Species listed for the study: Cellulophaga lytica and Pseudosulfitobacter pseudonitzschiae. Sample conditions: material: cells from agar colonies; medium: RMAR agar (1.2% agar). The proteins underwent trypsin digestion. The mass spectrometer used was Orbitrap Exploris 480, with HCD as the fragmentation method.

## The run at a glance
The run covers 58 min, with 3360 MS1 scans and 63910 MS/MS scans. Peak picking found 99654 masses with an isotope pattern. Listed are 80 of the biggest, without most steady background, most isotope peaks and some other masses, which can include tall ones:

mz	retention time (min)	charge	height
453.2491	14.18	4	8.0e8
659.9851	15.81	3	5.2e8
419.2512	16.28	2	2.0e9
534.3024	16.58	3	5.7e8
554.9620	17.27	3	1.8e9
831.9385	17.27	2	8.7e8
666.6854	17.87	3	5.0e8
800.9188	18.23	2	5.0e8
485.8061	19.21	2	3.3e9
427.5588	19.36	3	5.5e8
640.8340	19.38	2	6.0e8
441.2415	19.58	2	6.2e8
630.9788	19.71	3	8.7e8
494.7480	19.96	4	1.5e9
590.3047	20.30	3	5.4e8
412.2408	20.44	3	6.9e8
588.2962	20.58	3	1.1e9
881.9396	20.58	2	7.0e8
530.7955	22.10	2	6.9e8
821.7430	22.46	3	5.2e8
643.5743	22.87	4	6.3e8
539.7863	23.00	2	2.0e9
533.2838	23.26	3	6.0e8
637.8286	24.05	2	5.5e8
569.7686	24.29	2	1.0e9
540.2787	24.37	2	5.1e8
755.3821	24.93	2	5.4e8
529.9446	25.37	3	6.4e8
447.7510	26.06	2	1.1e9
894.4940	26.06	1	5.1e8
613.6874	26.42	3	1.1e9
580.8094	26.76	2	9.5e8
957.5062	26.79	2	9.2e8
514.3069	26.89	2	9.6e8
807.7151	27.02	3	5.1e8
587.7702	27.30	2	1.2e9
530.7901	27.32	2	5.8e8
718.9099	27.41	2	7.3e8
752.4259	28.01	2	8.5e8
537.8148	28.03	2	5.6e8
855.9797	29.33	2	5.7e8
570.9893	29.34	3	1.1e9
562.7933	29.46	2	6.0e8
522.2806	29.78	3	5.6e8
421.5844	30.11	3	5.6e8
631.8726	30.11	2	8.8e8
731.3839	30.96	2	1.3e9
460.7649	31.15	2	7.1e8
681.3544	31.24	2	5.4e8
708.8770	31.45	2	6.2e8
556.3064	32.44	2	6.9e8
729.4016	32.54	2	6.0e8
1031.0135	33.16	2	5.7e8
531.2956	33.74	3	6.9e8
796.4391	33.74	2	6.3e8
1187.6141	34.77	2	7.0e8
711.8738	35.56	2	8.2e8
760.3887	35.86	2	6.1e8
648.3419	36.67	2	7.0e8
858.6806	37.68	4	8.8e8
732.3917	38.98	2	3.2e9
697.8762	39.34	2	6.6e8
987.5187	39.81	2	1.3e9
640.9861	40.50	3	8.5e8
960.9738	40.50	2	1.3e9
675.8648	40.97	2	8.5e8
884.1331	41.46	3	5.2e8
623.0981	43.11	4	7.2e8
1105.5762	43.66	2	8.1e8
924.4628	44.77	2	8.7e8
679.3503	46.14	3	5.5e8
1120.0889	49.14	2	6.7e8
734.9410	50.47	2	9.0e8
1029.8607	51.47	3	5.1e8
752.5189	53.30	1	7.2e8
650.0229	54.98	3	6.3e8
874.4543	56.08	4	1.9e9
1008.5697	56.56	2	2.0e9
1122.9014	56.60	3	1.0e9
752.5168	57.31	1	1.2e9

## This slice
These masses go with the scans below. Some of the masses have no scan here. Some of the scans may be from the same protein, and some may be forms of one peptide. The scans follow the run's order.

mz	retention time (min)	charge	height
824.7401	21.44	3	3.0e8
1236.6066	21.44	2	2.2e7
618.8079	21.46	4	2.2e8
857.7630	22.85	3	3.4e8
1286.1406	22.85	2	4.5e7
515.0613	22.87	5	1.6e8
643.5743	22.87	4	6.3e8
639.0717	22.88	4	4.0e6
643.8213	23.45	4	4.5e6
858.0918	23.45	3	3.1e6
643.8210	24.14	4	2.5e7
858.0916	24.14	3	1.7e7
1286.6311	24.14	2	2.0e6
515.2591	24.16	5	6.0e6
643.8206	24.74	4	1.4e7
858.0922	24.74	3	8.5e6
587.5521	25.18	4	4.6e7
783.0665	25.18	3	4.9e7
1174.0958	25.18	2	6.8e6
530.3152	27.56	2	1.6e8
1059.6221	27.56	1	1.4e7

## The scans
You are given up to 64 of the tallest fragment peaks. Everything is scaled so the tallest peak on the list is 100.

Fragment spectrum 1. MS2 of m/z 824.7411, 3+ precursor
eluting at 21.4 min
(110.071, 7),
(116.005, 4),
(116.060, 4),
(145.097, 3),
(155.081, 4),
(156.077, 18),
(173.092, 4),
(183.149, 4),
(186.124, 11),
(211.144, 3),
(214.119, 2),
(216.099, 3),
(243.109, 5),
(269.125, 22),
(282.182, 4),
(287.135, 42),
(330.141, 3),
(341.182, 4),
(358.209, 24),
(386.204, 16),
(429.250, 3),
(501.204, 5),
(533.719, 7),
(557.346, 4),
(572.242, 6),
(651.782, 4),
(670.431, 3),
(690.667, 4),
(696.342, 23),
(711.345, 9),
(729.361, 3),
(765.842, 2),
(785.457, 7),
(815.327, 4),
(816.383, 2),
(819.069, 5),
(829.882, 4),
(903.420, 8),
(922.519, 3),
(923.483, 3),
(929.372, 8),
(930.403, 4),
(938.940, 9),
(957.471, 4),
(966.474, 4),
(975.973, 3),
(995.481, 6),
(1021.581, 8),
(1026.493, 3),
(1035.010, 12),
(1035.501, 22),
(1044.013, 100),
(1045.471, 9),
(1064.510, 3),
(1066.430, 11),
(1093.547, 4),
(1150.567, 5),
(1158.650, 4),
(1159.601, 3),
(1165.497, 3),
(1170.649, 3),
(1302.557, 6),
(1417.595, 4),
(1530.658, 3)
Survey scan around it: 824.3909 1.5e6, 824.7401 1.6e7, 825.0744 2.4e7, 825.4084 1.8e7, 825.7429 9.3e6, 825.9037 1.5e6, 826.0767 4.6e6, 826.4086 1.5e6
Assigned peaks: 156.077 y1; 243.109 y2; 330.141 y3; 501.204 y5; 572.242 y6; 815.327 y8; 929.372 y9; 1066.430 y10; 533.719 y10 2+; 1165.497 y11; 1302.557 y12; 651.782 y12 2+; 1417.595 y13; 1530.658 y14; 765.842 y14 2+; 829.882 y15 2+; 903.420 y16 2+; 938.940 y17 2+; 995.481 y18 2+; 1044.013 y19 2+; 1093.547 y20 2+; 729.361 y20 3+; 1150.567 y21 2+; 173.092 b2; 287.135 b3; 386.204 b4; 1170.649 b11; 1035.010 y19-H2O 2+; 1035.501 y19-NH3 2+; 155.081 b2-H2O; 269.125 b3-H2O; 145.097 a2; 358.209 a4; 819.069 prec-NH3 3+; 183.149 internal-PL-CO; 186.124 internal-NV-CO; 211.144 internal-PL; 214.119 internal-NV; 216.099 internal-TN; 282.182 internal-PLA; 429.250 internal-PLAF; 557.346 internal-PLAFK; 670.431 internal-PLAFKI; 110.071 imm. H
Candidate: ATNVPLAFKIDHVHNNEAGNSSH, probability 99%
Protein: Copper-binding protein MbnP-like domain-containing protein (Celly_0910, F0RDJ4)

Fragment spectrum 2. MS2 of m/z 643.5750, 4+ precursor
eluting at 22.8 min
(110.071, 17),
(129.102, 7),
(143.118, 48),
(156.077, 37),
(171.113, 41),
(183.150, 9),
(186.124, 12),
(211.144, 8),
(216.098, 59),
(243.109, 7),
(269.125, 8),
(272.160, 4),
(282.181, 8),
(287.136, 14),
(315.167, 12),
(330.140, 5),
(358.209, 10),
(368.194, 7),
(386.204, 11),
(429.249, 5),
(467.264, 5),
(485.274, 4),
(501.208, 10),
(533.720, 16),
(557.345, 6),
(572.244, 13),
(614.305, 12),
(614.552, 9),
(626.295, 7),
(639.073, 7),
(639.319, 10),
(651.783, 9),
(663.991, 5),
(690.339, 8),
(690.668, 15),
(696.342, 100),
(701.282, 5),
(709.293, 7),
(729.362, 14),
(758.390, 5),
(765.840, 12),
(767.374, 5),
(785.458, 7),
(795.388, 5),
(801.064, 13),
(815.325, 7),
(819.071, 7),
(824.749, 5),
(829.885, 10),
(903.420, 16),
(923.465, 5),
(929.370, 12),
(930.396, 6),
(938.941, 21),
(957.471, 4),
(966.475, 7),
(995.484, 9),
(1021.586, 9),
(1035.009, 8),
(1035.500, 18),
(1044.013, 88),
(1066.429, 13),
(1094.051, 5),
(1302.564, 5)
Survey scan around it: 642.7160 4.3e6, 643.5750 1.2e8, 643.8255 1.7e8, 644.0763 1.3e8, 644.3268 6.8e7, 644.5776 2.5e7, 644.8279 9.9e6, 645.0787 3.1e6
Against scan 1, the neutral mass is about 99.07 Da heavier. The peaks in common include scan 1's y12 2+, y14 2+, y15 2+, y16 2+, y17 2+, y18 2+, y19 2+ and y20 3+. Moved by the same mass: that scan's b2 to 272.160 (b3 here), b3 to 386.204 (b4 here), b4 to 485.274 (b5 here).
Assigned peaks: 156.077 y1; 243.109 y2; 330.140 y3; 501.208 y5; 572.244 y6; 701.282 y7; 815.325 y8; 929.370 y9; 1066.429 y10; 533.720 y10 2+; 1302.564 y12; 651.783 y12 2+; 709.293 y13 2+; 765.840 y14 2+; 829.885 y15 2+; 903.420 y16 2+; 938.941 y17 2+; 626.295 y17 3+; 995.484 y18 2+; 663.991 y18 3+; 1044.013 y19 2+; 696.342 y19 3+; 729.362 y20 3+; 767.374 y21 3+; 801.064 y22 3+; 824.749 y23 3+; 171.113 b2; 272.160 b3; 386.204 b4; 485.274 b5; 1035.009 y19-H2O 2+; 1035.500 y19-NH3 2+; 368.194 b4-H2O; 467.264 b5-H2O; 143.118 a2; 358.209 a4; 639.073 prec-H2O 4+; 639.319 prec-NH3 4+; 183.150 internal-PL-CO; 211.144 internal-PL; 216.098 internal-TN; 269.125 internal-ATN-H2O; 282.181 internal-PLA; 287.136 internal-ATN; 315.167 internal-TNV; 429.249 internal-PLAF; 557.345 internal-PLAFK; 110.071 imm. H
Candidate: VATNVPLAFKIDHVHNNEAGNSSH, probability 99%
Protein: Copper-binding protein MbnP-like domain-containing protein (Celly_0910, F0RDJ4)

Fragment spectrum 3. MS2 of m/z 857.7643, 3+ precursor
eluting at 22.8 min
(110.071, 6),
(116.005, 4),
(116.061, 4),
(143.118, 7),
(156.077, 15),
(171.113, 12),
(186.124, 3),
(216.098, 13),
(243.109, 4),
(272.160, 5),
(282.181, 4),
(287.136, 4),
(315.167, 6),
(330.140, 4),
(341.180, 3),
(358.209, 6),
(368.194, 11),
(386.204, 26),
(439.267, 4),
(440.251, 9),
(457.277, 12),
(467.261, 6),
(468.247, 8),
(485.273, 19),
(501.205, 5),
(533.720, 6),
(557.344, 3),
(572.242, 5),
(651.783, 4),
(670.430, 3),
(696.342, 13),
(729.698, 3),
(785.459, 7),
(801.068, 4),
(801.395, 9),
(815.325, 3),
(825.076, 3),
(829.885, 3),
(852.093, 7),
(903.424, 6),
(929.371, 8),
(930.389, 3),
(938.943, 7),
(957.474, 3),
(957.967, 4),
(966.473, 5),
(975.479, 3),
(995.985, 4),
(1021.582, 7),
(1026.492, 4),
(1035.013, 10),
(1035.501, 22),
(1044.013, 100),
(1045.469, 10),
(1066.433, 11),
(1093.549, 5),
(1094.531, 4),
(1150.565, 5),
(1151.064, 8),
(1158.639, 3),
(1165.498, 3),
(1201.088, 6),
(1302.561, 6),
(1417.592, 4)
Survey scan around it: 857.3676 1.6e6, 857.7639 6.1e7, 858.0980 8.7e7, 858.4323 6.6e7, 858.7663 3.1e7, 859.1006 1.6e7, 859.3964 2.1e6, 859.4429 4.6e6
Same neutral mass as scan 2, at another charge and at about the same time. The peaks in common include that scan's y10, y10 2+, y12, y12 2+, y15 2+, y16 2+, y17 2+ and y19 2+.
Assigned peaks: 156.077 y1; 243.109 y2; 330.140 y3; 501.205 y5; 572.242 y6; 815.325 y8; 929.371 y9; 1066.433 y10; 533.720 y10 2+; 1165.498 y11; 1302.561 y12; 651.783 y12 2+; 1417.592 y13; 829.885 y15 2+; 903.424 y16 2+; 938.943 y17 2+; 1044.013 y19 2+; 1093.549 y20 2+; 1150.565 y21 2+; 1201.088 y22 2+; 171.113 b2; 272.160 b3; 386.204 b4; 485.273 b5; 1035.501 y19-NH3 2+; 368.194 b4-H2O; 467.261 b5-H2O; 468.247 b5-NH3; 143.118 a2; 358.209 a4; 457.277 a5; 852.093 prec-NH3 3+; 216.098 internal-TN; 282.181 internal-PLA; 287.136 internal-ATN; 315.167 internal-TNV; 557.344 internal-PLAFK; 670.430 internal-PLAFKI; 110.071 imm. H; 1151.064 y21 2+ isotope
Candidate: VATNVPLAFKIDHVHNNEAGNSSH, probability 99%
Protein: Copper-binding protein MbnP-like domain-containing protein (Celly_0910, F0RDJ4)

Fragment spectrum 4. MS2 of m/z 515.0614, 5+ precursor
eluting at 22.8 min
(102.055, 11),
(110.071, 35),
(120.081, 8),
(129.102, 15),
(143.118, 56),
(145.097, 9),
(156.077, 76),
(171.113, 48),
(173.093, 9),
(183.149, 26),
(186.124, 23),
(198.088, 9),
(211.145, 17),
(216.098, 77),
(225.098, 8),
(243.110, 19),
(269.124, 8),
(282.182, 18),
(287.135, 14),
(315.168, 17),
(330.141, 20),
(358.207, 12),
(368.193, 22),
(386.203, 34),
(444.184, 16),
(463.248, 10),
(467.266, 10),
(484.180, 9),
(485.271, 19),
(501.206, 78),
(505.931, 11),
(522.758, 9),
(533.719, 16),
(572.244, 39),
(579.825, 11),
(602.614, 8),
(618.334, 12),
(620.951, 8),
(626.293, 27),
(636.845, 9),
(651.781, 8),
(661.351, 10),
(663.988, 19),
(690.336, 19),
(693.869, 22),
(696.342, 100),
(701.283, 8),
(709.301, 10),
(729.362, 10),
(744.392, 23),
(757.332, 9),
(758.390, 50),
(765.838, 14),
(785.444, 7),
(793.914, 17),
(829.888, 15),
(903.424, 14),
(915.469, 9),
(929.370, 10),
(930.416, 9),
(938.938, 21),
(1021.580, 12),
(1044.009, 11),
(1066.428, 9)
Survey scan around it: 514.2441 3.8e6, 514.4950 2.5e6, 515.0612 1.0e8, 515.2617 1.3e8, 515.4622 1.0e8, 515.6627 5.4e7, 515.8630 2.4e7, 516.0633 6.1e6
Same neutral mass as scan 2, at another charge and at about the same time. Recurring here: scan 2's y15 2+, y16 2+, y17 2+, y17 3+, y18 3+, y19 2+, y19 3+ and y20 3+.
Assigned peaks: 156.077 y1; 243.110 y2; 330.141 y3; 444.184 y4; 501.206 y5; 572.244 y6; 701.283 y7; 929.370 y9; 1066.428 y10; 533.719 y10 2+; 651.781 y12 2+; 709.301 y13 2+; 765.838 y14 2+; 829.888 y15 2+; 903.424 y16 2+; 602.614 y16 3+; 938.938 y17 2+; 626.293 y17 3+; 663.988 y18 3+; 1044.009 y19 2+; 696.342 y19 3+; 729.362 y20 3+; 171.113 b2; 386.203 b4; 485.271 b5; 225.098 y2-H2O; 484.180 y5-NH3; 757.332 y14-NH3 2+; 930.416 y17-NH3 2+; 368.193 b4-H2O; 467.266 b5-H2O; 143.118 a2; 358.207 a4; 145.097 internal-AT-CO; 173.093 internal-AT; 183.149 internal-PL-CO; 198.088 internal-TN-H2O; 211.145 internal-PL; 216.098 internal-TN; 269.124 internal-ATN-H2O; 282.182 internal-PLA; 287.135 internal-ATN; 315.168 internal-TNV; 102.055 imm. E; 110.071 imm. H; 120.081 imm. F
Candidate: VATNVPLAFKIDHVHNNEAGNSSH, probability 99%
Protein: Copper-binding protein MbnP-like domain-containing protein (Celly_0910, F0RDJ4)

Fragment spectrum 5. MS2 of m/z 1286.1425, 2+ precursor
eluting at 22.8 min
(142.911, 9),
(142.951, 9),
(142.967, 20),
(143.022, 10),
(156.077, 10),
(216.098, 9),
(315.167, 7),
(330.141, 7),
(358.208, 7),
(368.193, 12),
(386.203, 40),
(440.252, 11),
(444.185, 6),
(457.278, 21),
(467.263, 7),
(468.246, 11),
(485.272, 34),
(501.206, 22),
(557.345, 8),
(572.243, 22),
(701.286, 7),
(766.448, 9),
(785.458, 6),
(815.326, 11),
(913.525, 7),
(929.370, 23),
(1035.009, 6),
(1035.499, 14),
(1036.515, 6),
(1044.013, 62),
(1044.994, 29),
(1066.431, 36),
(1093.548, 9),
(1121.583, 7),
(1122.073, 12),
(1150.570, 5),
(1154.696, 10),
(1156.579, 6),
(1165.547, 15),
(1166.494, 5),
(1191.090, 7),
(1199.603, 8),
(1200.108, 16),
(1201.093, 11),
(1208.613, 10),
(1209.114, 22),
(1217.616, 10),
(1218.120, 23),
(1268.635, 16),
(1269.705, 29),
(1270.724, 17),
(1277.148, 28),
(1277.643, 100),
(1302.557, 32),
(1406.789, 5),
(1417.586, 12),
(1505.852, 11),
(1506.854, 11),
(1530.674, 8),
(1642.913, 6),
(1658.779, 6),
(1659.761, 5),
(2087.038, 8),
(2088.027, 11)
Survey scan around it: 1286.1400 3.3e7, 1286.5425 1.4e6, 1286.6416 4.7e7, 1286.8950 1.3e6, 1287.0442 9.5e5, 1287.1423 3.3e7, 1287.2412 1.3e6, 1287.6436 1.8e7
The same neutral mass as scan 4, in a different charge state and at about the same time. Shared peaks include that scan's y3, y4, y5, y6, y7, y9, y10 and y19 2+.
Assigned peaks: 156.077 y1; 330.141 y3; 444.185 y4; 501.206 y5; 572.243 y6; 701.286 y7; 815.326 y8; 929.370 y9; 1066.431 y10; 1302.557 y12; 1417.586 y13; 1530.674 y14; 1658.779 y15; 2087.038 y19; 1044.013 y19 2+; 1093.548 y20 2+; 1150.570 y21 2+; 1201.093 y22 2+; 386.203 b4; 485.272 b5; 766.448 b8; 913.525 b9; 1154.696 b11; 1269.705 b12; 1406.789 b13; 1505.852 b14; 1642.913 b15; 1121.583 b21 2+; 1208.613 b23 2+; 1035.009 y19-H2O 2+; 1035.499 y19-NH3 2+; 368.193 b4-H2O; 467.263 b5-H2O; 468.246 b5-NH3; 1156.579 b22-NH3 2+; 1199.603 b23-H2O 2+; 1200.108 b23-NH3 2+; 358.208 a4; 457.278 a5; 1277.148 prec-H2O 2+; 1277.643 prec-NH3 2+; 216.098 internal-TN; 315.167 internal-TNV; 557.345 internal-PLAFK; 1209.114 b23 2+ isotope; 1506.854 b14 isotope; 2088.027 y19 isotope
Candidate: VATNVPLAFKIDHVHNNEAGNSSH, probability 99%
Protein: Copper-binding protein MbnP-like domain-containing protein (Celly_0910, F0RDJ4)

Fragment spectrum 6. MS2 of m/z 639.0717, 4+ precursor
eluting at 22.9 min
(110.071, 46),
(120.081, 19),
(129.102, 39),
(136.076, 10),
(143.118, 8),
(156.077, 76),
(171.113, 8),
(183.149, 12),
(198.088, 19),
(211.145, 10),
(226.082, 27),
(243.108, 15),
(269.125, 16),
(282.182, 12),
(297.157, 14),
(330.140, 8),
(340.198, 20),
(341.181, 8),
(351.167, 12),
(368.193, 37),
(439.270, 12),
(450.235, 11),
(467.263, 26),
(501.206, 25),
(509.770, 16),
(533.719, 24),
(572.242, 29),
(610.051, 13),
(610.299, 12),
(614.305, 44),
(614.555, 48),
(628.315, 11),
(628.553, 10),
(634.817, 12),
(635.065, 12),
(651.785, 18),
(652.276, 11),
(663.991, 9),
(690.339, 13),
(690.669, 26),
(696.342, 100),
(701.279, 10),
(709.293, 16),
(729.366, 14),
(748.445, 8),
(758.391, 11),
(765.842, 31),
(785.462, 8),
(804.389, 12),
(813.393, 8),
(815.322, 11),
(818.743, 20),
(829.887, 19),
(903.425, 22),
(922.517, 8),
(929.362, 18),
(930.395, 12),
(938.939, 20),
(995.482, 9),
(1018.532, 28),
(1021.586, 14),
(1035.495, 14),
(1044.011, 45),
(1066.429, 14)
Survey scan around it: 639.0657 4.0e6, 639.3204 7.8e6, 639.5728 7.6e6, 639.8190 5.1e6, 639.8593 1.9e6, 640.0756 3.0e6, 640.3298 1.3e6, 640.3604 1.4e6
Relative to scan 5, the neutral mass is about 18.01 Da lighter. Shared peaks include that scan's y3, y5, y6, y7, y8, y9, y10 and y19 2+. Moved by the same mass: scan 5's b4 to 368.193, b5 to 467.263, b8 to 748.445.
Assigned peaks: 156.077 y1; 243.108 y2; 330.140 y3; 501.206 y5; 572.242 y6; 701.279 y7; 815.322 y8; 929.362 y9; 1066.429 y10; 533.719 y10 2+; 651.785 y12 2+; 709.293 y13 2+; 765.842 y14 2+; 829.887 y15 2+; 903.425 y16 2+; 938.939 y17 2+; 995.482 y18 2+; 663.991 y18 3+; 1044.011 y19 2+; 696.342 y19 3+; 729.366 y20 3+; 818.743 y23 3+; 614.305 y23 4+; 171.113 b2; 368.193 b4; 467.263 b5; 748.445 b8; 1035.495 y19-NH3 2+; 351.167 b4-NH3; 450.235 b5-NH3; 1018.532 b19-NH3 2+; 143.118 a2; 340.198 a4; 439.270 a5; 634.817 prec-NH3 4+; 183.149 internal-PL-CO; 198.088 internal-T(-h2o)N; 211.145 internal-PL; 269.125 internal-AT(-h2o)N; 282.182 internal-PLA; 297.157 internal-T(-h2o)NV; 110.071 imm. H; 120.081 imm. F; 614.555 y23 4+ isotope; 635.065 prec-NH3 4+ isotope
Candidate: VAT(-h2o)NVPLAFKIDHVHNNEAGNSSH, probability 85%
Protein: Copper-binding protein MbnP-like domain-containing protein (Celly_0910, F0RDJ4)

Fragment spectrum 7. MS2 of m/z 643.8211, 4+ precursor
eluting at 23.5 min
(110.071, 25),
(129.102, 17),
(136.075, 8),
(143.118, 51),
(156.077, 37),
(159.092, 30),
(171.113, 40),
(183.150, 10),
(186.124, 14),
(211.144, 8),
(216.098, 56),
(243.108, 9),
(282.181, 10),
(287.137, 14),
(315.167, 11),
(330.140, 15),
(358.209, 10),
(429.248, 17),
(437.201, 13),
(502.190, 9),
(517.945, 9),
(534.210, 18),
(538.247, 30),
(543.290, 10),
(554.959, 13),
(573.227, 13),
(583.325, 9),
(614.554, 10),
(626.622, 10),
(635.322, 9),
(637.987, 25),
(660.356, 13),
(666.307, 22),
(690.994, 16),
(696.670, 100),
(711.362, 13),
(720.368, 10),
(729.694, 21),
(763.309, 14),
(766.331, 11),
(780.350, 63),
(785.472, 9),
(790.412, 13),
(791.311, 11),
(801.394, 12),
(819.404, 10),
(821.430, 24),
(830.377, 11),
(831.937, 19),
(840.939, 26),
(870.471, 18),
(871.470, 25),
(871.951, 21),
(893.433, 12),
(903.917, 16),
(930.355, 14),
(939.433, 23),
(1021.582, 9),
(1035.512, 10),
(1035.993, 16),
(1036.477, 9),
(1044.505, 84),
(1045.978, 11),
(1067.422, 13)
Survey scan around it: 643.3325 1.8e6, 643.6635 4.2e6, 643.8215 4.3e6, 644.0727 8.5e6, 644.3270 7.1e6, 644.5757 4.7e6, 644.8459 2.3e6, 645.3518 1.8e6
Compared with scan 3, this peptide measures about 0.98 Da heavier. Shared peaks include scan 3's b2, y1, y2 and y3. Shifted by that mass, divided by the ion's charge: scan 3's y5 to 502.190, y6 to 573.227, y9 to 930.355, y10 to 1067.422, y10 2+ to 534.210.
Assigned peaks: 156.077 y1; 243.108 y2; 330.140 y3; 502.190 y5; 573.227 y6; 930.355 y9; 1067.422 y10; 534.210 y10 2+; 766.331 y14 2+; 830.377 y15 2+; 903.917 y16 2+; 939.433 y17 2+; 626.622 y17 3+; 1044.505 y19 2+; 696.670 y19 3+; 729.694 y20 3+; 801.394 y22 3+; 171.113 b2; 1035.993 y19-NH3 2+; 870.471 b16-NH3 2+; 143.118 a2; 183.150 internal-PL-CO; 211.144 internal-PL; 216.098 internal-TN; 282.181 internal-PLA; 287.137 internal-ATN; 315.167 internal-TNV; 429.248 internal-PLAF; 110.071 imm. H
Candidate: VATNVPLAFKIDHVHNNEAGN(deam)SSH, probability 98%
Protein: Copper-binding protein MbnP-like domain-containing protein (Celly_0910, F0RDJ4)

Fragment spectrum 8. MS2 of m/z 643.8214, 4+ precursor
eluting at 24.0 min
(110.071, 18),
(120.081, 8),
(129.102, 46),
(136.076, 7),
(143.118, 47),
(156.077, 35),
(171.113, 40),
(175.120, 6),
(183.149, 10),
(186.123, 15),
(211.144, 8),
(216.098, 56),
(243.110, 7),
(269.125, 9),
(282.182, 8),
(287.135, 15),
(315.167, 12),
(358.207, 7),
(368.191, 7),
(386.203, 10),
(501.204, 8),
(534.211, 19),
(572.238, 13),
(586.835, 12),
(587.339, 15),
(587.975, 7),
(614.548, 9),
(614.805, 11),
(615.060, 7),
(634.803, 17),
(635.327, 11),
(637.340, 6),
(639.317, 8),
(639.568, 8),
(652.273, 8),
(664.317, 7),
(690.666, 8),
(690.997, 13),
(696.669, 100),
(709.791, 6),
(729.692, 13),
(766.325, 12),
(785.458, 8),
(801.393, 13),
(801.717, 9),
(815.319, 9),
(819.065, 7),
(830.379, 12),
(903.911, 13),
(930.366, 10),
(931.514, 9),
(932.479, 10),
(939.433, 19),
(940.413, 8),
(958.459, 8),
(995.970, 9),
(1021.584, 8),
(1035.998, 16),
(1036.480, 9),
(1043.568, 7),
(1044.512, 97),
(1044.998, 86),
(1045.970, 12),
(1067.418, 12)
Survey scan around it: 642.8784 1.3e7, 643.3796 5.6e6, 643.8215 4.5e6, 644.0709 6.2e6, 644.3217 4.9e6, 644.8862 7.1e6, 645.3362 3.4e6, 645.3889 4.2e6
The same precursor as scan 7. A modification may sit on another residue here, which would move the fragments between the two sites. The peaks in common include scan 7's y14 2+, y15 2+, y16 2+, y17 2+, y19 2+, y19 3+, y20 3+ and y22 3+.
Assigned peaks: 156.077 y1; 243.110 y2; 501.204 y5; 572.238 y6; 815.319 y8; 930.366 y9; 1067.418 y10; 534.211 y10 2+; 652.273 y12 2+; 709.791 y13 2+; 766.325 y14 2+; 830.379 y15 2+; 903.911 y16 2+; 939.433 y17 2+; 995.970 y18 2+; 664.317 y18 3+; 1044.512 y19 2+; 696.669 y19 3+; 729.692 y20 3+; 801.393 y22 3+; 171.113 b2; 386.203 b4; 1035.998 y19-NH3 2+; 368.191 b4-H2O; 143.118 a2; 358.207 a4; 639.317 prec-H2O 4+; 639.568 prec-NH3 4+; 183.149 internal-PL-CO; 211.144 internal-PL; 216.098 internal-TN; 269.125 internal-ATN-H2O; 282.182 internal-PLA; 287.135 internal-ATN; 315.167 internal-TNV; 110.071 imm. H; 120.081 imm. F
Candidate: VATNVPLAFKIDHVHN(deam)NEAGNSSH, probability 85%; or VATNVPLAFKIDHVHNN(deam)EAGNSSH, probability 15%
Positional isomers that this scan does not fully resolve.
Protein: Copper-binding protein MbnP-like domain-containing protein (Celly_0910, F0RDJ4)

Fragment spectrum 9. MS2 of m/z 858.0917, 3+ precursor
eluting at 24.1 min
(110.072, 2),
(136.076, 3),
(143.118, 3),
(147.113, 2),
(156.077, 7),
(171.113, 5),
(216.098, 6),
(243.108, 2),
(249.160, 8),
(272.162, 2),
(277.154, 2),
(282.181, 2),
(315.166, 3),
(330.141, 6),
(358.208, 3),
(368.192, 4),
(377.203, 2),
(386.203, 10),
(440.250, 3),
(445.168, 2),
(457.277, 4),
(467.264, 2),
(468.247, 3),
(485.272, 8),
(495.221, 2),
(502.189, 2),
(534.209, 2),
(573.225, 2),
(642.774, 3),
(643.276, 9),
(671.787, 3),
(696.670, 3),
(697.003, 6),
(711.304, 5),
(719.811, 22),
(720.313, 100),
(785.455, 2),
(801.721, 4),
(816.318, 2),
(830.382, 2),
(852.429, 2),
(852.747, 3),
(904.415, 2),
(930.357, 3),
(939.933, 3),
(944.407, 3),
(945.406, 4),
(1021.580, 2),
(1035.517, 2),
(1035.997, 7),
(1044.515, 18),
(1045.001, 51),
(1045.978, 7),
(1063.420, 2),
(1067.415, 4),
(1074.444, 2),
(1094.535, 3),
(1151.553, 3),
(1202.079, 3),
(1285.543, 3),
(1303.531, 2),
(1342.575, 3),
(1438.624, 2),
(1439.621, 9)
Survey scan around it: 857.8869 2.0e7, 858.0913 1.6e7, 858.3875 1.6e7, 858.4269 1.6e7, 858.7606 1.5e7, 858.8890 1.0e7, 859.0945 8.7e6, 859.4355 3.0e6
Same neutral mass as scan 7, at another charge. The peaks in common include that scan's y2, y3, y5, y6, y9, y10, y10 2+ and y15 2+.
Assigned peaks: 156.077 y1; 243.108 y2; 330.141 y3; 445.168 y4; 502.189 y5; 573.225 y6; 816.318 y8; 930.357 y9; 1067.415 y10; 534.209 y10 2+; 1303.531 y12; 830.382 y15 2+; 171.113 b2; 272.162 b3; 386.203 b4; 485.272 b5; 1285.543 y12-H2O; 643.276 y12-H2O 2+; 1035.997 y19-NH3 2+; 368.192 b4-H2O; 467.264 b5-H2O; 468.247 b5-NH3; 143.118 a2; 358.208 a4; 457.277 a5; 282.181 internal-PLA; 315.166 internal-TNV; 110.072 imm. H
Candidate: VATNVPLAFKIDHVHNNEAGN(deam)SSH, probability 99%
Protein: Copper-binding protein MbnP-like domain-containing protein (Celly_0910, F0RDJ4)

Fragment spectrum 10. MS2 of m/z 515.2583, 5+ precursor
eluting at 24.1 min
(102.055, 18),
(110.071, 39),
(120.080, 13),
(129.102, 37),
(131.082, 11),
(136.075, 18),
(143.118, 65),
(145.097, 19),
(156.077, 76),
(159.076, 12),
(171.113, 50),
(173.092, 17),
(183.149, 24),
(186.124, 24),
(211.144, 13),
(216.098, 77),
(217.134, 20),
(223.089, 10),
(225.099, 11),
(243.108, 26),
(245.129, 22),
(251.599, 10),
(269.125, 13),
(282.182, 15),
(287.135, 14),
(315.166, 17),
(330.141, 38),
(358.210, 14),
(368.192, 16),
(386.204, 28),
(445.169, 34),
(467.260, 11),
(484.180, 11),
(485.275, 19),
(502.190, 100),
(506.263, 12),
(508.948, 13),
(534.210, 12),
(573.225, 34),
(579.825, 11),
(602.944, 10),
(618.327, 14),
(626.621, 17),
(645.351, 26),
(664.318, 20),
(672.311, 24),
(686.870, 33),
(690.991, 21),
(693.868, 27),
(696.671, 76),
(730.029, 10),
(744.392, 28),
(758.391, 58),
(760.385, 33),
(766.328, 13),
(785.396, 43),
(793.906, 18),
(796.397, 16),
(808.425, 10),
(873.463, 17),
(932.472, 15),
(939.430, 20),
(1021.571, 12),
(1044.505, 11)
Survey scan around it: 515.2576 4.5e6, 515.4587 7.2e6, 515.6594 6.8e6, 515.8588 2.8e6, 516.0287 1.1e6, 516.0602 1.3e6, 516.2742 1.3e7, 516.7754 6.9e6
The same neutral mass as scan 7, at another charge. Shared peaks include that scan's y5, y6, y10 2+, y14 2+, y17 2+, y17 3+, y19 2+ and y19 3+.
Assigned peaks: 156.077 y1; 243.108 y2; 330.141 y3; 445.169 y4; 223.089 y4 2+; 502.190 y5; 251.599 y5 2+; 573.225 y6; 534.210 y10 2+; 766.328 y14 2+; 602.944 y16 3+; 939.430 y17 2+; 626.621 y17 3+; 664.318 y18 3+; 1044.505 y19 2+; 696.671 y19 3+; 171.113 b2; 386.204 b4; 485.275 b5; 225.099 y2-H2O; 484.180 y5-H2O; 368.192 b4-H2O; 467.260 b5-H2O; 143.118 a2; 358.210 a4; 145.097 internal-AT-CO; 173.092 internal-AT; 183.149 internal-PL-CO; 211.144 internal-PL; 216.098 internal-TN; 269.125 internal-ATN-H2O; 282.182 internal-PLA; 287.135 internal-ATN; 315.166 internal-TNV; 102.055 imm. E; 110.071 imm. H; 120.080 imm. F
Candidate: VATNVPLAFKIDHVHNNEAGN(deam)SSH, probability 98%
Protein: Copper-binding protein MbnP-like domain-containing protein (Celly_0910, F0RDJ4)

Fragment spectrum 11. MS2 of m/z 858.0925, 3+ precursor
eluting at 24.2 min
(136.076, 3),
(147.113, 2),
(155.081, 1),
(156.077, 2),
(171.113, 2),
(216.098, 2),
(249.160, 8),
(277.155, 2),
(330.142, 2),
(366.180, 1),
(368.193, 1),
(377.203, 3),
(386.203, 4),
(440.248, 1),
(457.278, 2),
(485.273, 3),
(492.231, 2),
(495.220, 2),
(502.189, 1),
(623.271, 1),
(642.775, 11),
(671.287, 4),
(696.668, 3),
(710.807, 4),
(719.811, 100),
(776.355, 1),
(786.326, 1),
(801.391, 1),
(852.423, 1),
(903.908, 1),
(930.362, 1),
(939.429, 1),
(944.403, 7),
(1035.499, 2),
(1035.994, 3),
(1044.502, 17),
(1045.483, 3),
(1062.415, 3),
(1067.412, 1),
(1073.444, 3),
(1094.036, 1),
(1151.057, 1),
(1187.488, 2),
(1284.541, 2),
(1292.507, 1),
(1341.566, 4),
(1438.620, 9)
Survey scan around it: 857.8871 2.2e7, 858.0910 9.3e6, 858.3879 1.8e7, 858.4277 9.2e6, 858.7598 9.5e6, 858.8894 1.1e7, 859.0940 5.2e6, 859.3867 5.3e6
The same neutral mass as scan 7, at another charge. Recurring here: that scan's y3, y5, y9, y10, y16 2+, y17 2+, y19 2+ and y22 3+.
Assigned peaks: 156.077 y1; 330.142 y3; 502.189 y5; 930.362 y9; 1067.412 y10; 903.908 y16 2+; 939.429 y17 2+; 1044.502 y19 2+; 1094.036 y20 2+; 1151.057 y21 2+; 801.391 y22 3+; 171.113 b2; 386.203 b4; 485.273 b5; 1035.499 y19-H2O 2+; 1035.994 y19-NH3 2+; 368.193 b4-H2O; 457.278 a5; 852.423 prec-NH3 3+
Candidate: VATNVPLAFKIDHVHNNEAGN(deam)SSH, probability 80%
Protein: Copper-binding protein MbnP-like domain-containing protein (Celly_0910, F0RDJ4), if the peptide is right

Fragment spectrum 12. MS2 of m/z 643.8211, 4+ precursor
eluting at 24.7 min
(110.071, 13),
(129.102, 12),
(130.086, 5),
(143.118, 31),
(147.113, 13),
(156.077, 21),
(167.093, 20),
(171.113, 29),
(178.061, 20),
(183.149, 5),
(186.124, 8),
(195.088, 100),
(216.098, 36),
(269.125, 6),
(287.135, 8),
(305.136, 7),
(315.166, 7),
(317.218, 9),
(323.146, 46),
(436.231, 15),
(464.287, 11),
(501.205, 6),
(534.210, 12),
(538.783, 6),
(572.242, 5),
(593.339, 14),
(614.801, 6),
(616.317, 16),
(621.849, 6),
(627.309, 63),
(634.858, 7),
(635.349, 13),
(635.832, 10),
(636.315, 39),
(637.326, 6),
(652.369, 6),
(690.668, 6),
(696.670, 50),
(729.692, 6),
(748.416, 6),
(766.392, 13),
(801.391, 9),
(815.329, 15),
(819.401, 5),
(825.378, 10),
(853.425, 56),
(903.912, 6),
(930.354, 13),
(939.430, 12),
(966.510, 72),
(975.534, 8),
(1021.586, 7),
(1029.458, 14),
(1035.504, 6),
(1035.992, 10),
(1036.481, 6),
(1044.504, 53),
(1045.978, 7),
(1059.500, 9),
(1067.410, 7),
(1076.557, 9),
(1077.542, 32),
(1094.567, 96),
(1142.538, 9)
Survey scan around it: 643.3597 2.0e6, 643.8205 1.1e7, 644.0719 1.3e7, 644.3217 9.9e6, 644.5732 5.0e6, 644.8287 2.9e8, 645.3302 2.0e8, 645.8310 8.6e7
Same precursor as scan 7. A modification may sit on another residue here, which would move the fragments between the two sites. Shared peaks include scan 7's y10, y10 2+, y16 2+, y17 2+, y19 2+, y19 3+, y20 3+ and y22 3+.
Assigned peaks: 156.077 y1; 501.205 y5; 572.242 y6; 815.329 y8; 930.354 y9; 1067.410 y10; 534.210 y10 2+; 903.912 y16 2+; 939.430 y17 2+; 1044.504 y19 2+; 696.670 y19 3+; 729.692 y20 3+; 801.391 y22 3+; 171.113 b2; 1035.504 y19-H2O 2+; 1035.992 y19-NH3 2+; 1142.538 y21-NH3 2+; 143.118 a2; 269.125 internal-ATN-H2O; 287.135 internal-ATN; 315.166 internal-TNV; 110.071 imm. H
Candidate: VATNVPLAFKIDHVHN(deam)NEAGNSSH, probability 85%
Protein: Copper-binding protein MbnP-like domain-containing protein (Celly_0910, F0RDJ4)

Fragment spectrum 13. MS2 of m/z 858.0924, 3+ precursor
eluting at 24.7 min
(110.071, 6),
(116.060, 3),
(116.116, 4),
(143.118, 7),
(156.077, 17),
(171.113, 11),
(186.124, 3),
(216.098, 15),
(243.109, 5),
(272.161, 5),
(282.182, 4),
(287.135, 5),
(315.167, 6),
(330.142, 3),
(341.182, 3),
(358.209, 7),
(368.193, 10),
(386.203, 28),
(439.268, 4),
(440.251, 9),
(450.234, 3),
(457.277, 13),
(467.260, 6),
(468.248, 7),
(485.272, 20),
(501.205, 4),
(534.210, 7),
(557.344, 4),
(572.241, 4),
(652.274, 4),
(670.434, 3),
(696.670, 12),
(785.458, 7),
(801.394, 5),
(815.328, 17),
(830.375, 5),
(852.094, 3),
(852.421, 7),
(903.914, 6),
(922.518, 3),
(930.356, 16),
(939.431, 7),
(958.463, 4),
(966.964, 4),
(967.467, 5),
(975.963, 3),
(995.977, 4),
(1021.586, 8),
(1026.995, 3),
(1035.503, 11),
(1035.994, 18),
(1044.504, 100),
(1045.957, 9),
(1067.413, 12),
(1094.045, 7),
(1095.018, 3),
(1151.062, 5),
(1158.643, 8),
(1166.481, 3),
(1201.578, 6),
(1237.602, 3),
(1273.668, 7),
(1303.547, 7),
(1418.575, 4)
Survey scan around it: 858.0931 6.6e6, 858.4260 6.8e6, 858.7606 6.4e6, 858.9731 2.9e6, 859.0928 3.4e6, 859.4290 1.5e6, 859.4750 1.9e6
The same neutral mass as scan 7, at another charge. A modification may sit on another residue here, which would move the fragments between the two sites. Shared peaks include scan 7's y3, y9, y10, y10 2+, y15 2+, y16 2+, y17 2+ and y19 2+.
Assigned peaks: 156.077 y1; 243.109 y2; 330.142 y3; 501.205 y5; 572.241 y6; 815.328 y8; 930.356 y9; 1067.413 y10; 534.210 y10 2+; 1166.481 y11; 1303.547 y12; 652.274 y12 2+; 1418.575 y13; 830.375 y15 2+; 903.914 y16 2+; 939.431 y17 2+; 995.977 y18 2+; 1044.504 y19 2+; 1151.062 y21 2+; 1201.578 y22 2+; 171.113 b2; 272.161 b3; 386.203 b4; 485.272 b5; 1035.503 y19-H2O 2+; 1035.994 y19-NH3 2+; 368.193 b4-H2O; 467.260 b5-H2O; 468.248 b5-NH3; 143.118 a2; 358.209 a4; 457.277 a5; 852.094 prec-H2O 3+; 852.421 prec-NH3 3+; 216.098 internal-TN; 282.182 internal-PLA; 287.135 internal-ATN; 315.167 internal-TNV; 557.344 internal-PLAFK; 670.434 internal-PLAFKI; 110.071 imm. H
Candidate: VATNVPLAFKIDHVHN(deam)NEAGNSSH, probability 95%
Protein: Copper-binding protein MbnP-like domain-containing protein (Celly_0910, F0RDJ4)

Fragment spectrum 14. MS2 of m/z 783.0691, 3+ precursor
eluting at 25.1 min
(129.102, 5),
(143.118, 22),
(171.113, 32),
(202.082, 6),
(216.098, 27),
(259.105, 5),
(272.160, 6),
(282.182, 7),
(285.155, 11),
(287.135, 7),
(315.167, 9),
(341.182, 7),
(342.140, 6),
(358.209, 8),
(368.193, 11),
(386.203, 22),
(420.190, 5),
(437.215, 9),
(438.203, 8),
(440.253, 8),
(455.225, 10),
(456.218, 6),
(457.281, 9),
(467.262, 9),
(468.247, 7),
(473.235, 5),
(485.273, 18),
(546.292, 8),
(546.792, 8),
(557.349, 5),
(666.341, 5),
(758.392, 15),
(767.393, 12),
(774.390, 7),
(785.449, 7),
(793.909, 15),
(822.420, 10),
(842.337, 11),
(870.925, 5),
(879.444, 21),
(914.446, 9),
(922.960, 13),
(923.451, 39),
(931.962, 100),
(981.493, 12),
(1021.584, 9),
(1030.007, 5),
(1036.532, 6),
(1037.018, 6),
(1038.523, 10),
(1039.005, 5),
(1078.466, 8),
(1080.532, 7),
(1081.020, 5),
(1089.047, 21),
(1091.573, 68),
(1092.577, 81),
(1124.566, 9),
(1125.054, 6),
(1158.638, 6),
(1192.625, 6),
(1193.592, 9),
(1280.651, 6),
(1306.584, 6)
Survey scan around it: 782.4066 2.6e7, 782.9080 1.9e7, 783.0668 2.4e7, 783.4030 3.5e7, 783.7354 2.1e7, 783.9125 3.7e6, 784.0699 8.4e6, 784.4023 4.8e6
Against scan 5, the neutral mass is about 224.08 Da lighter. The peaks in common include that scan's b4 and b5. Shifted by that mass, divided by the ion's charge: scan 5's y10 to 842.337 (y8 here), y12 to 1078.466 (y10 here), y14 to 1306.584 (y12 here), y19 2+ to 931.962 (y17 2+ here), y20 2+ to 981.493 (y18 2+ here).
Assigned peaks: 842.337 y8; 1078.466 y10; 1306.584 y12; 931.962 y17 2+; 981.493 y18 2+; 1038.523 y19 2+; 1089.047 y20 2+; 1124.566 y21 2+; 171.113 b2; 272.160 b3; 386.203 b4; 485.273 b5; 202.082 y2-H2O; 259.105 y3-H2O; 922.960 y17-H2O 2+; 923.451 y17-NH3 2+; 1030.007 y19-NH3 2+; 1080.532 y20-NH3 2+; 368.193 b4-H2O; 467.262 b5-H2O; 468.247 b5-NH3; 143.118 a2; 358.209 a4; 457.281 a5; 216.098 internal-TN; 282.182 internal-PLA; 287.135 internal-ATN; 315.167 internal-TNV; 557.349 internal-PLAFK
Candidate: VATNVPLAFKIDHVHNNEAGNS, probability 90%
Protein: Copper-binding protein MbnP-like domain-containing protein (Celly_0910, F0RDJ4)

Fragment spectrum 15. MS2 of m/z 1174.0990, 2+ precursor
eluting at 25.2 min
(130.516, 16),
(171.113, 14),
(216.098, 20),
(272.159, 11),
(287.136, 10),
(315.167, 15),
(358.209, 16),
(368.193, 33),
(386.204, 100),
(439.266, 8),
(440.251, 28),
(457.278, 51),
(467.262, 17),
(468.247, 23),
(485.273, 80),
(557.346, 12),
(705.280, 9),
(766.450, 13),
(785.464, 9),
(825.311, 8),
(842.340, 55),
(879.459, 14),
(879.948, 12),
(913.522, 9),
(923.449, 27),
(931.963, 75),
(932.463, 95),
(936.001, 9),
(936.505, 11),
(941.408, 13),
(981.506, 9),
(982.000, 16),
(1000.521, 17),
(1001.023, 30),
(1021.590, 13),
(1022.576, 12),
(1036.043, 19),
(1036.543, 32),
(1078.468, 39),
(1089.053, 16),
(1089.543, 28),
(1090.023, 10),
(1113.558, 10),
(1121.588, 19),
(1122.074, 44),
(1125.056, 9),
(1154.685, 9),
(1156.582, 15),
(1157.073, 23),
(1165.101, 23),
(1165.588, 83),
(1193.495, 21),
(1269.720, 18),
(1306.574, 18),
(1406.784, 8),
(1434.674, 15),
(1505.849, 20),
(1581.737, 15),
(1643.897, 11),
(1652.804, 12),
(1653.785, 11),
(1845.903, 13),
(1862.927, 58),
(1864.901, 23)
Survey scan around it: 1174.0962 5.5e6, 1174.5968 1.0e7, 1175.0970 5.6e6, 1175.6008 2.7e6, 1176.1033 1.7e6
Same neutral mass as scan 14, at another charge and at about the same time. Recurring here: scan 14's b4, b5, y8, y10, y12, y17 2+, y18 2+ and y20 2+.
Assigned peaks: 705.280 y7; 842.340 y8; 941.408 y9; 1078.468 y10; 1193.495 y11; 1306.574 y12; 1434.674 y13; 1581.737 y14; 1862.927 y17; 931.963 y17 2+; 981.506 y18 2+; 1089.053 y20 2+; 171.113 b2; 272.159 b3; 386.204 b4; 485.273 b5; 766.450 b8; 913.522 b9; 1154.685 b11; 1269.720 b12; 1406.784 b13; 1505.849 b14; 936.001 b17 2+; 1000.521 b18 2+; 1036.043 b19 2+; 1121.588 b21 2+; 825.311 y8-NH3; 1845.903 y17-NH3; 923.449 y17-NH3 2+; 368.193 b4-H2O; 467.262 b5-H2O; 468.247 b5-NH3; 358.209 a4; 457.278 a5; 1165.101 prec-H2O 2+; 1165.588 prec-NH3 2+; 216.098 internal-TN; 287.136 internal-ATN; 315.167 internal-TNV; 557.346 internal-PLAFK; 932.463 y17 2+ isotope; 936.505 b17 2+ isotope; 982.000 y18 2+ isotope; 1001.023 b18 2+ isotope; 1036.543 b19 2+ isotope
Candidate: VATNVPLAFKIDHVHNNEAGNS, probability 99%
Protein: Copper-binding protein MbnP-like domain-containing protein (Celly_0910, F0RDJ4)

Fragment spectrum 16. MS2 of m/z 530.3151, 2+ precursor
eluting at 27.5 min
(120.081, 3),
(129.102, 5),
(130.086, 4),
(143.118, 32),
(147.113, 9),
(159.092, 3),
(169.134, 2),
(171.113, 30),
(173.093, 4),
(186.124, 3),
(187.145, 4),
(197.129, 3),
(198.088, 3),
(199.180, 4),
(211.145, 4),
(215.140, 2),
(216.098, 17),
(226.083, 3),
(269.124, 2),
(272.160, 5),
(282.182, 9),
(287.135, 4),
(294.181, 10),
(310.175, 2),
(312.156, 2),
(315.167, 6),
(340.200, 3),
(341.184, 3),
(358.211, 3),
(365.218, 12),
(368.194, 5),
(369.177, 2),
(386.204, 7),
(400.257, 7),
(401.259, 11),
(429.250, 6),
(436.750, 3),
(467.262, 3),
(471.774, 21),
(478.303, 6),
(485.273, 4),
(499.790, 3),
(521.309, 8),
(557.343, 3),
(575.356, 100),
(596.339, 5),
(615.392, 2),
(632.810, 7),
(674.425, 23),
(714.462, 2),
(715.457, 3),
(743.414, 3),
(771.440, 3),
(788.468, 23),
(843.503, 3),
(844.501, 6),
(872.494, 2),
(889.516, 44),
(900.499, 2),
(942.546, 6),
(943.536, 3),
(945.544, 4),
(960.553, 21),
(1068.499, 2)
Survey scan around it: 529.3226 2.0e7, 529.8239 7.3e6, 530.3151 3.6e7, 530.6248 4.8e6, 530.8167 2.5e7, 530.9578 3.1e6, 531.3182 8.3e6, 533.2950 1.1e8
Relative to scan 15, the neutral mass is about 1287.57 Da lighter. Shared peaks include scan 15's b2, b3, b4 and b5. Moved by the same mass: scan 15's y17 to 575.356 (y5 here).
Assigned peaks: 147.113 y1; 294.181 y2; 365.218 y3; 478.303 y4; 575.356 y5; 674.425 y6; 788.468 y7; 889.516 y8; 960.553 y9; 171.113 b2; 272.160 b3; 386.204 b4; 485.273 b5; 129.102 y1-H2O; 130.086 y1-NH3; 771.440 y7-NH3; 872.494 y8-NH3; 436.750 y8-NH3 2+; 942.546 y9-H2O; 471.774 y9-H2O 2+; 368.194 b4-H2O; 369.177 b4-NH3; 467.262 b5-H2O; 143.118 a2; 358.211 a4; 521.309 prec-H2O 2+; 169.134 internal-VP-CO; 173.093 internal-AT; 197.129 internal-VP; 198.088 internal-TN-H2O; 211.145 internal-PL; 216.098 internal-TN; 269.124 internal-ATN-H2O; 282.182 internal-PLA; 287.135 internal-ATN; 315.167 internal-TNV; 429.250 internal-PLAF; 120.081 imm. F
Candidate: VATNVPLAFK, probability 99%
Protein: Copper-binding protein MbnP-like domain-containing protein (Celly_0910, F0RDJ4)

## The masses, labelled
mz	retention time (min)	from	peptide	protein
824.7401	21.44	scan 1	ATNVPLAFKIDHVHNNEAGNSSH	Copper-binding protein MbnP-like domain-containing protein (F0RDJ4)
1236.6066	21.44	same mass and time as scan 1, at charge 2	ATNVPLAFKIDHVHNNEAGNSSH	Copper-binding protein MbnP-like domain-containing protein (F0RDJ4)
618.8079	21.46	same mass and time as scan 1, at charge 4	ATNVPLAFKIDHVHNNEAGNSSH	Copper-binding protein MbnP-like domain-containing protein (F0RDJ4)
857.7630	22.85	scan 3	VATNVPLAFKIDHVHNNEAGNSSH	Copper-binding protein MbnP-like domain-containing protein (F0RDJ4)
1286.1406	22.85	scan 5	VATNVPLAFKIDHVHNNEAGNSSH	Copper-binding protein MbnP-like domain-containing protein (F0RDJ4)
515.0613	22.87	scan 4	VATNVPLAFKIDHVHNNEAGNSSH	Copper-binding protein MbnP-like domain-containing protein (F0RDJ4)
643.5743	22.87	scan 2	VATNVPLAFKIDHVHNNEAGNSSH	Copper-binding protein MbnP-like domain-containing protein (F0RDJ4)
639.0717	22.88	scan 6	VAT(-h2o)NVPLAFKIDHVHNNEAGNSSH	Copper-binding protein MbnP-like domain-containing protein (F0RDJ4)
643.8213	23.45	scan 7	VATNVPLAFKIDHVHNNEAGN(deam)SSH	Copper-binding protein MbnP-like domain-containing protein (F0RDJ4)
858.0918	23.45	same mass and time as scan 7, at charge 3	VATNVPLAFKIDHVHNNEAGN(deam)SSH	Copper-binding protein MbnP-like domain-containing protein (F0RDJ4)
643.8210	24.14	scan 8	VATNVPLAFKIDHVHN(deam)NEAGNSSH (site uncertain)	Copper-binding protein MbnP-like domain-containing protein (F0RDJ4)
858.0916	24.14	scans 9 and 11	VATNVPLAFKIDHVHNNEAGN(deam)SSH	Copper-binding protein MbnP-like domain-containing protein (F0RDJ4)
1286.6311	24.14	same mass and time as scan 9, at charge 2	VATNVPLAFKIDHVHNNEAGN(deam)SSH	Copper-binding protein MbnP-like domain-containing protein (F0RDJ4)
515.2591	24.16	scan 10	VATNVPLAFKIDHVHNNEAGN(deam)SSH	Copper-binding protein MbnP-like domain-containing protein (F0RDJ4)
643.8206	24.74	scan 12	VATNVPLAFKIDHVHN(deam)NEAGNSSH	Copper-binding protein MbnP-like domain-containing protein (F0RDJ4)
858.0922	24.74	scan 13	VATNVPLAFKIDHVHN(deam)NEAGNSSH	Copper-binding protein MbnP-like domain-containing protein (F0RDJ4)
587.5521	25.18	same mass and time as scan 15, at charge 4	VATNVPLAFKIDHVHNNEAGNS	Copper-binding protein MbnP-like domain-containing protein (F0RDJ4)
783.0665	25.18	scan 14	VATNVPLAFKIDHVHNNEAGNS	Copper-binding protein MbnP-like domain-containing protein (F0RDJ4)
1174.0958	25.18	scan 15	VATNVPLAFKIDHVHNNEAGNS	Copper-binding protein MbnP-like domain-containing protein (F0RDJ4)
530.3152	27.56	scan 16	VATNVPLAFK	Copper-binding protein MbnP-like domain-containing protein (F0RDJ4)
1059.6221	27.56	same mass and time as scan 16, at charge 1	VATNVPLAFK	Copper-binding protein MbnP-like domain-containing protein (F0RDJ4)

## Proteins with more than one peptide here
- Scans 1, 2, 3, 4, 5, 6, 7, 8, 9, 10, 12, 13, 14, 15 and 16: 4 peptides of Copper-binding protein MbnP-like domain-containing protein (Celly_0910, F0RDJ4). These scans cover residues 253-276 of its 276 residues. Scan 11 may belong here too.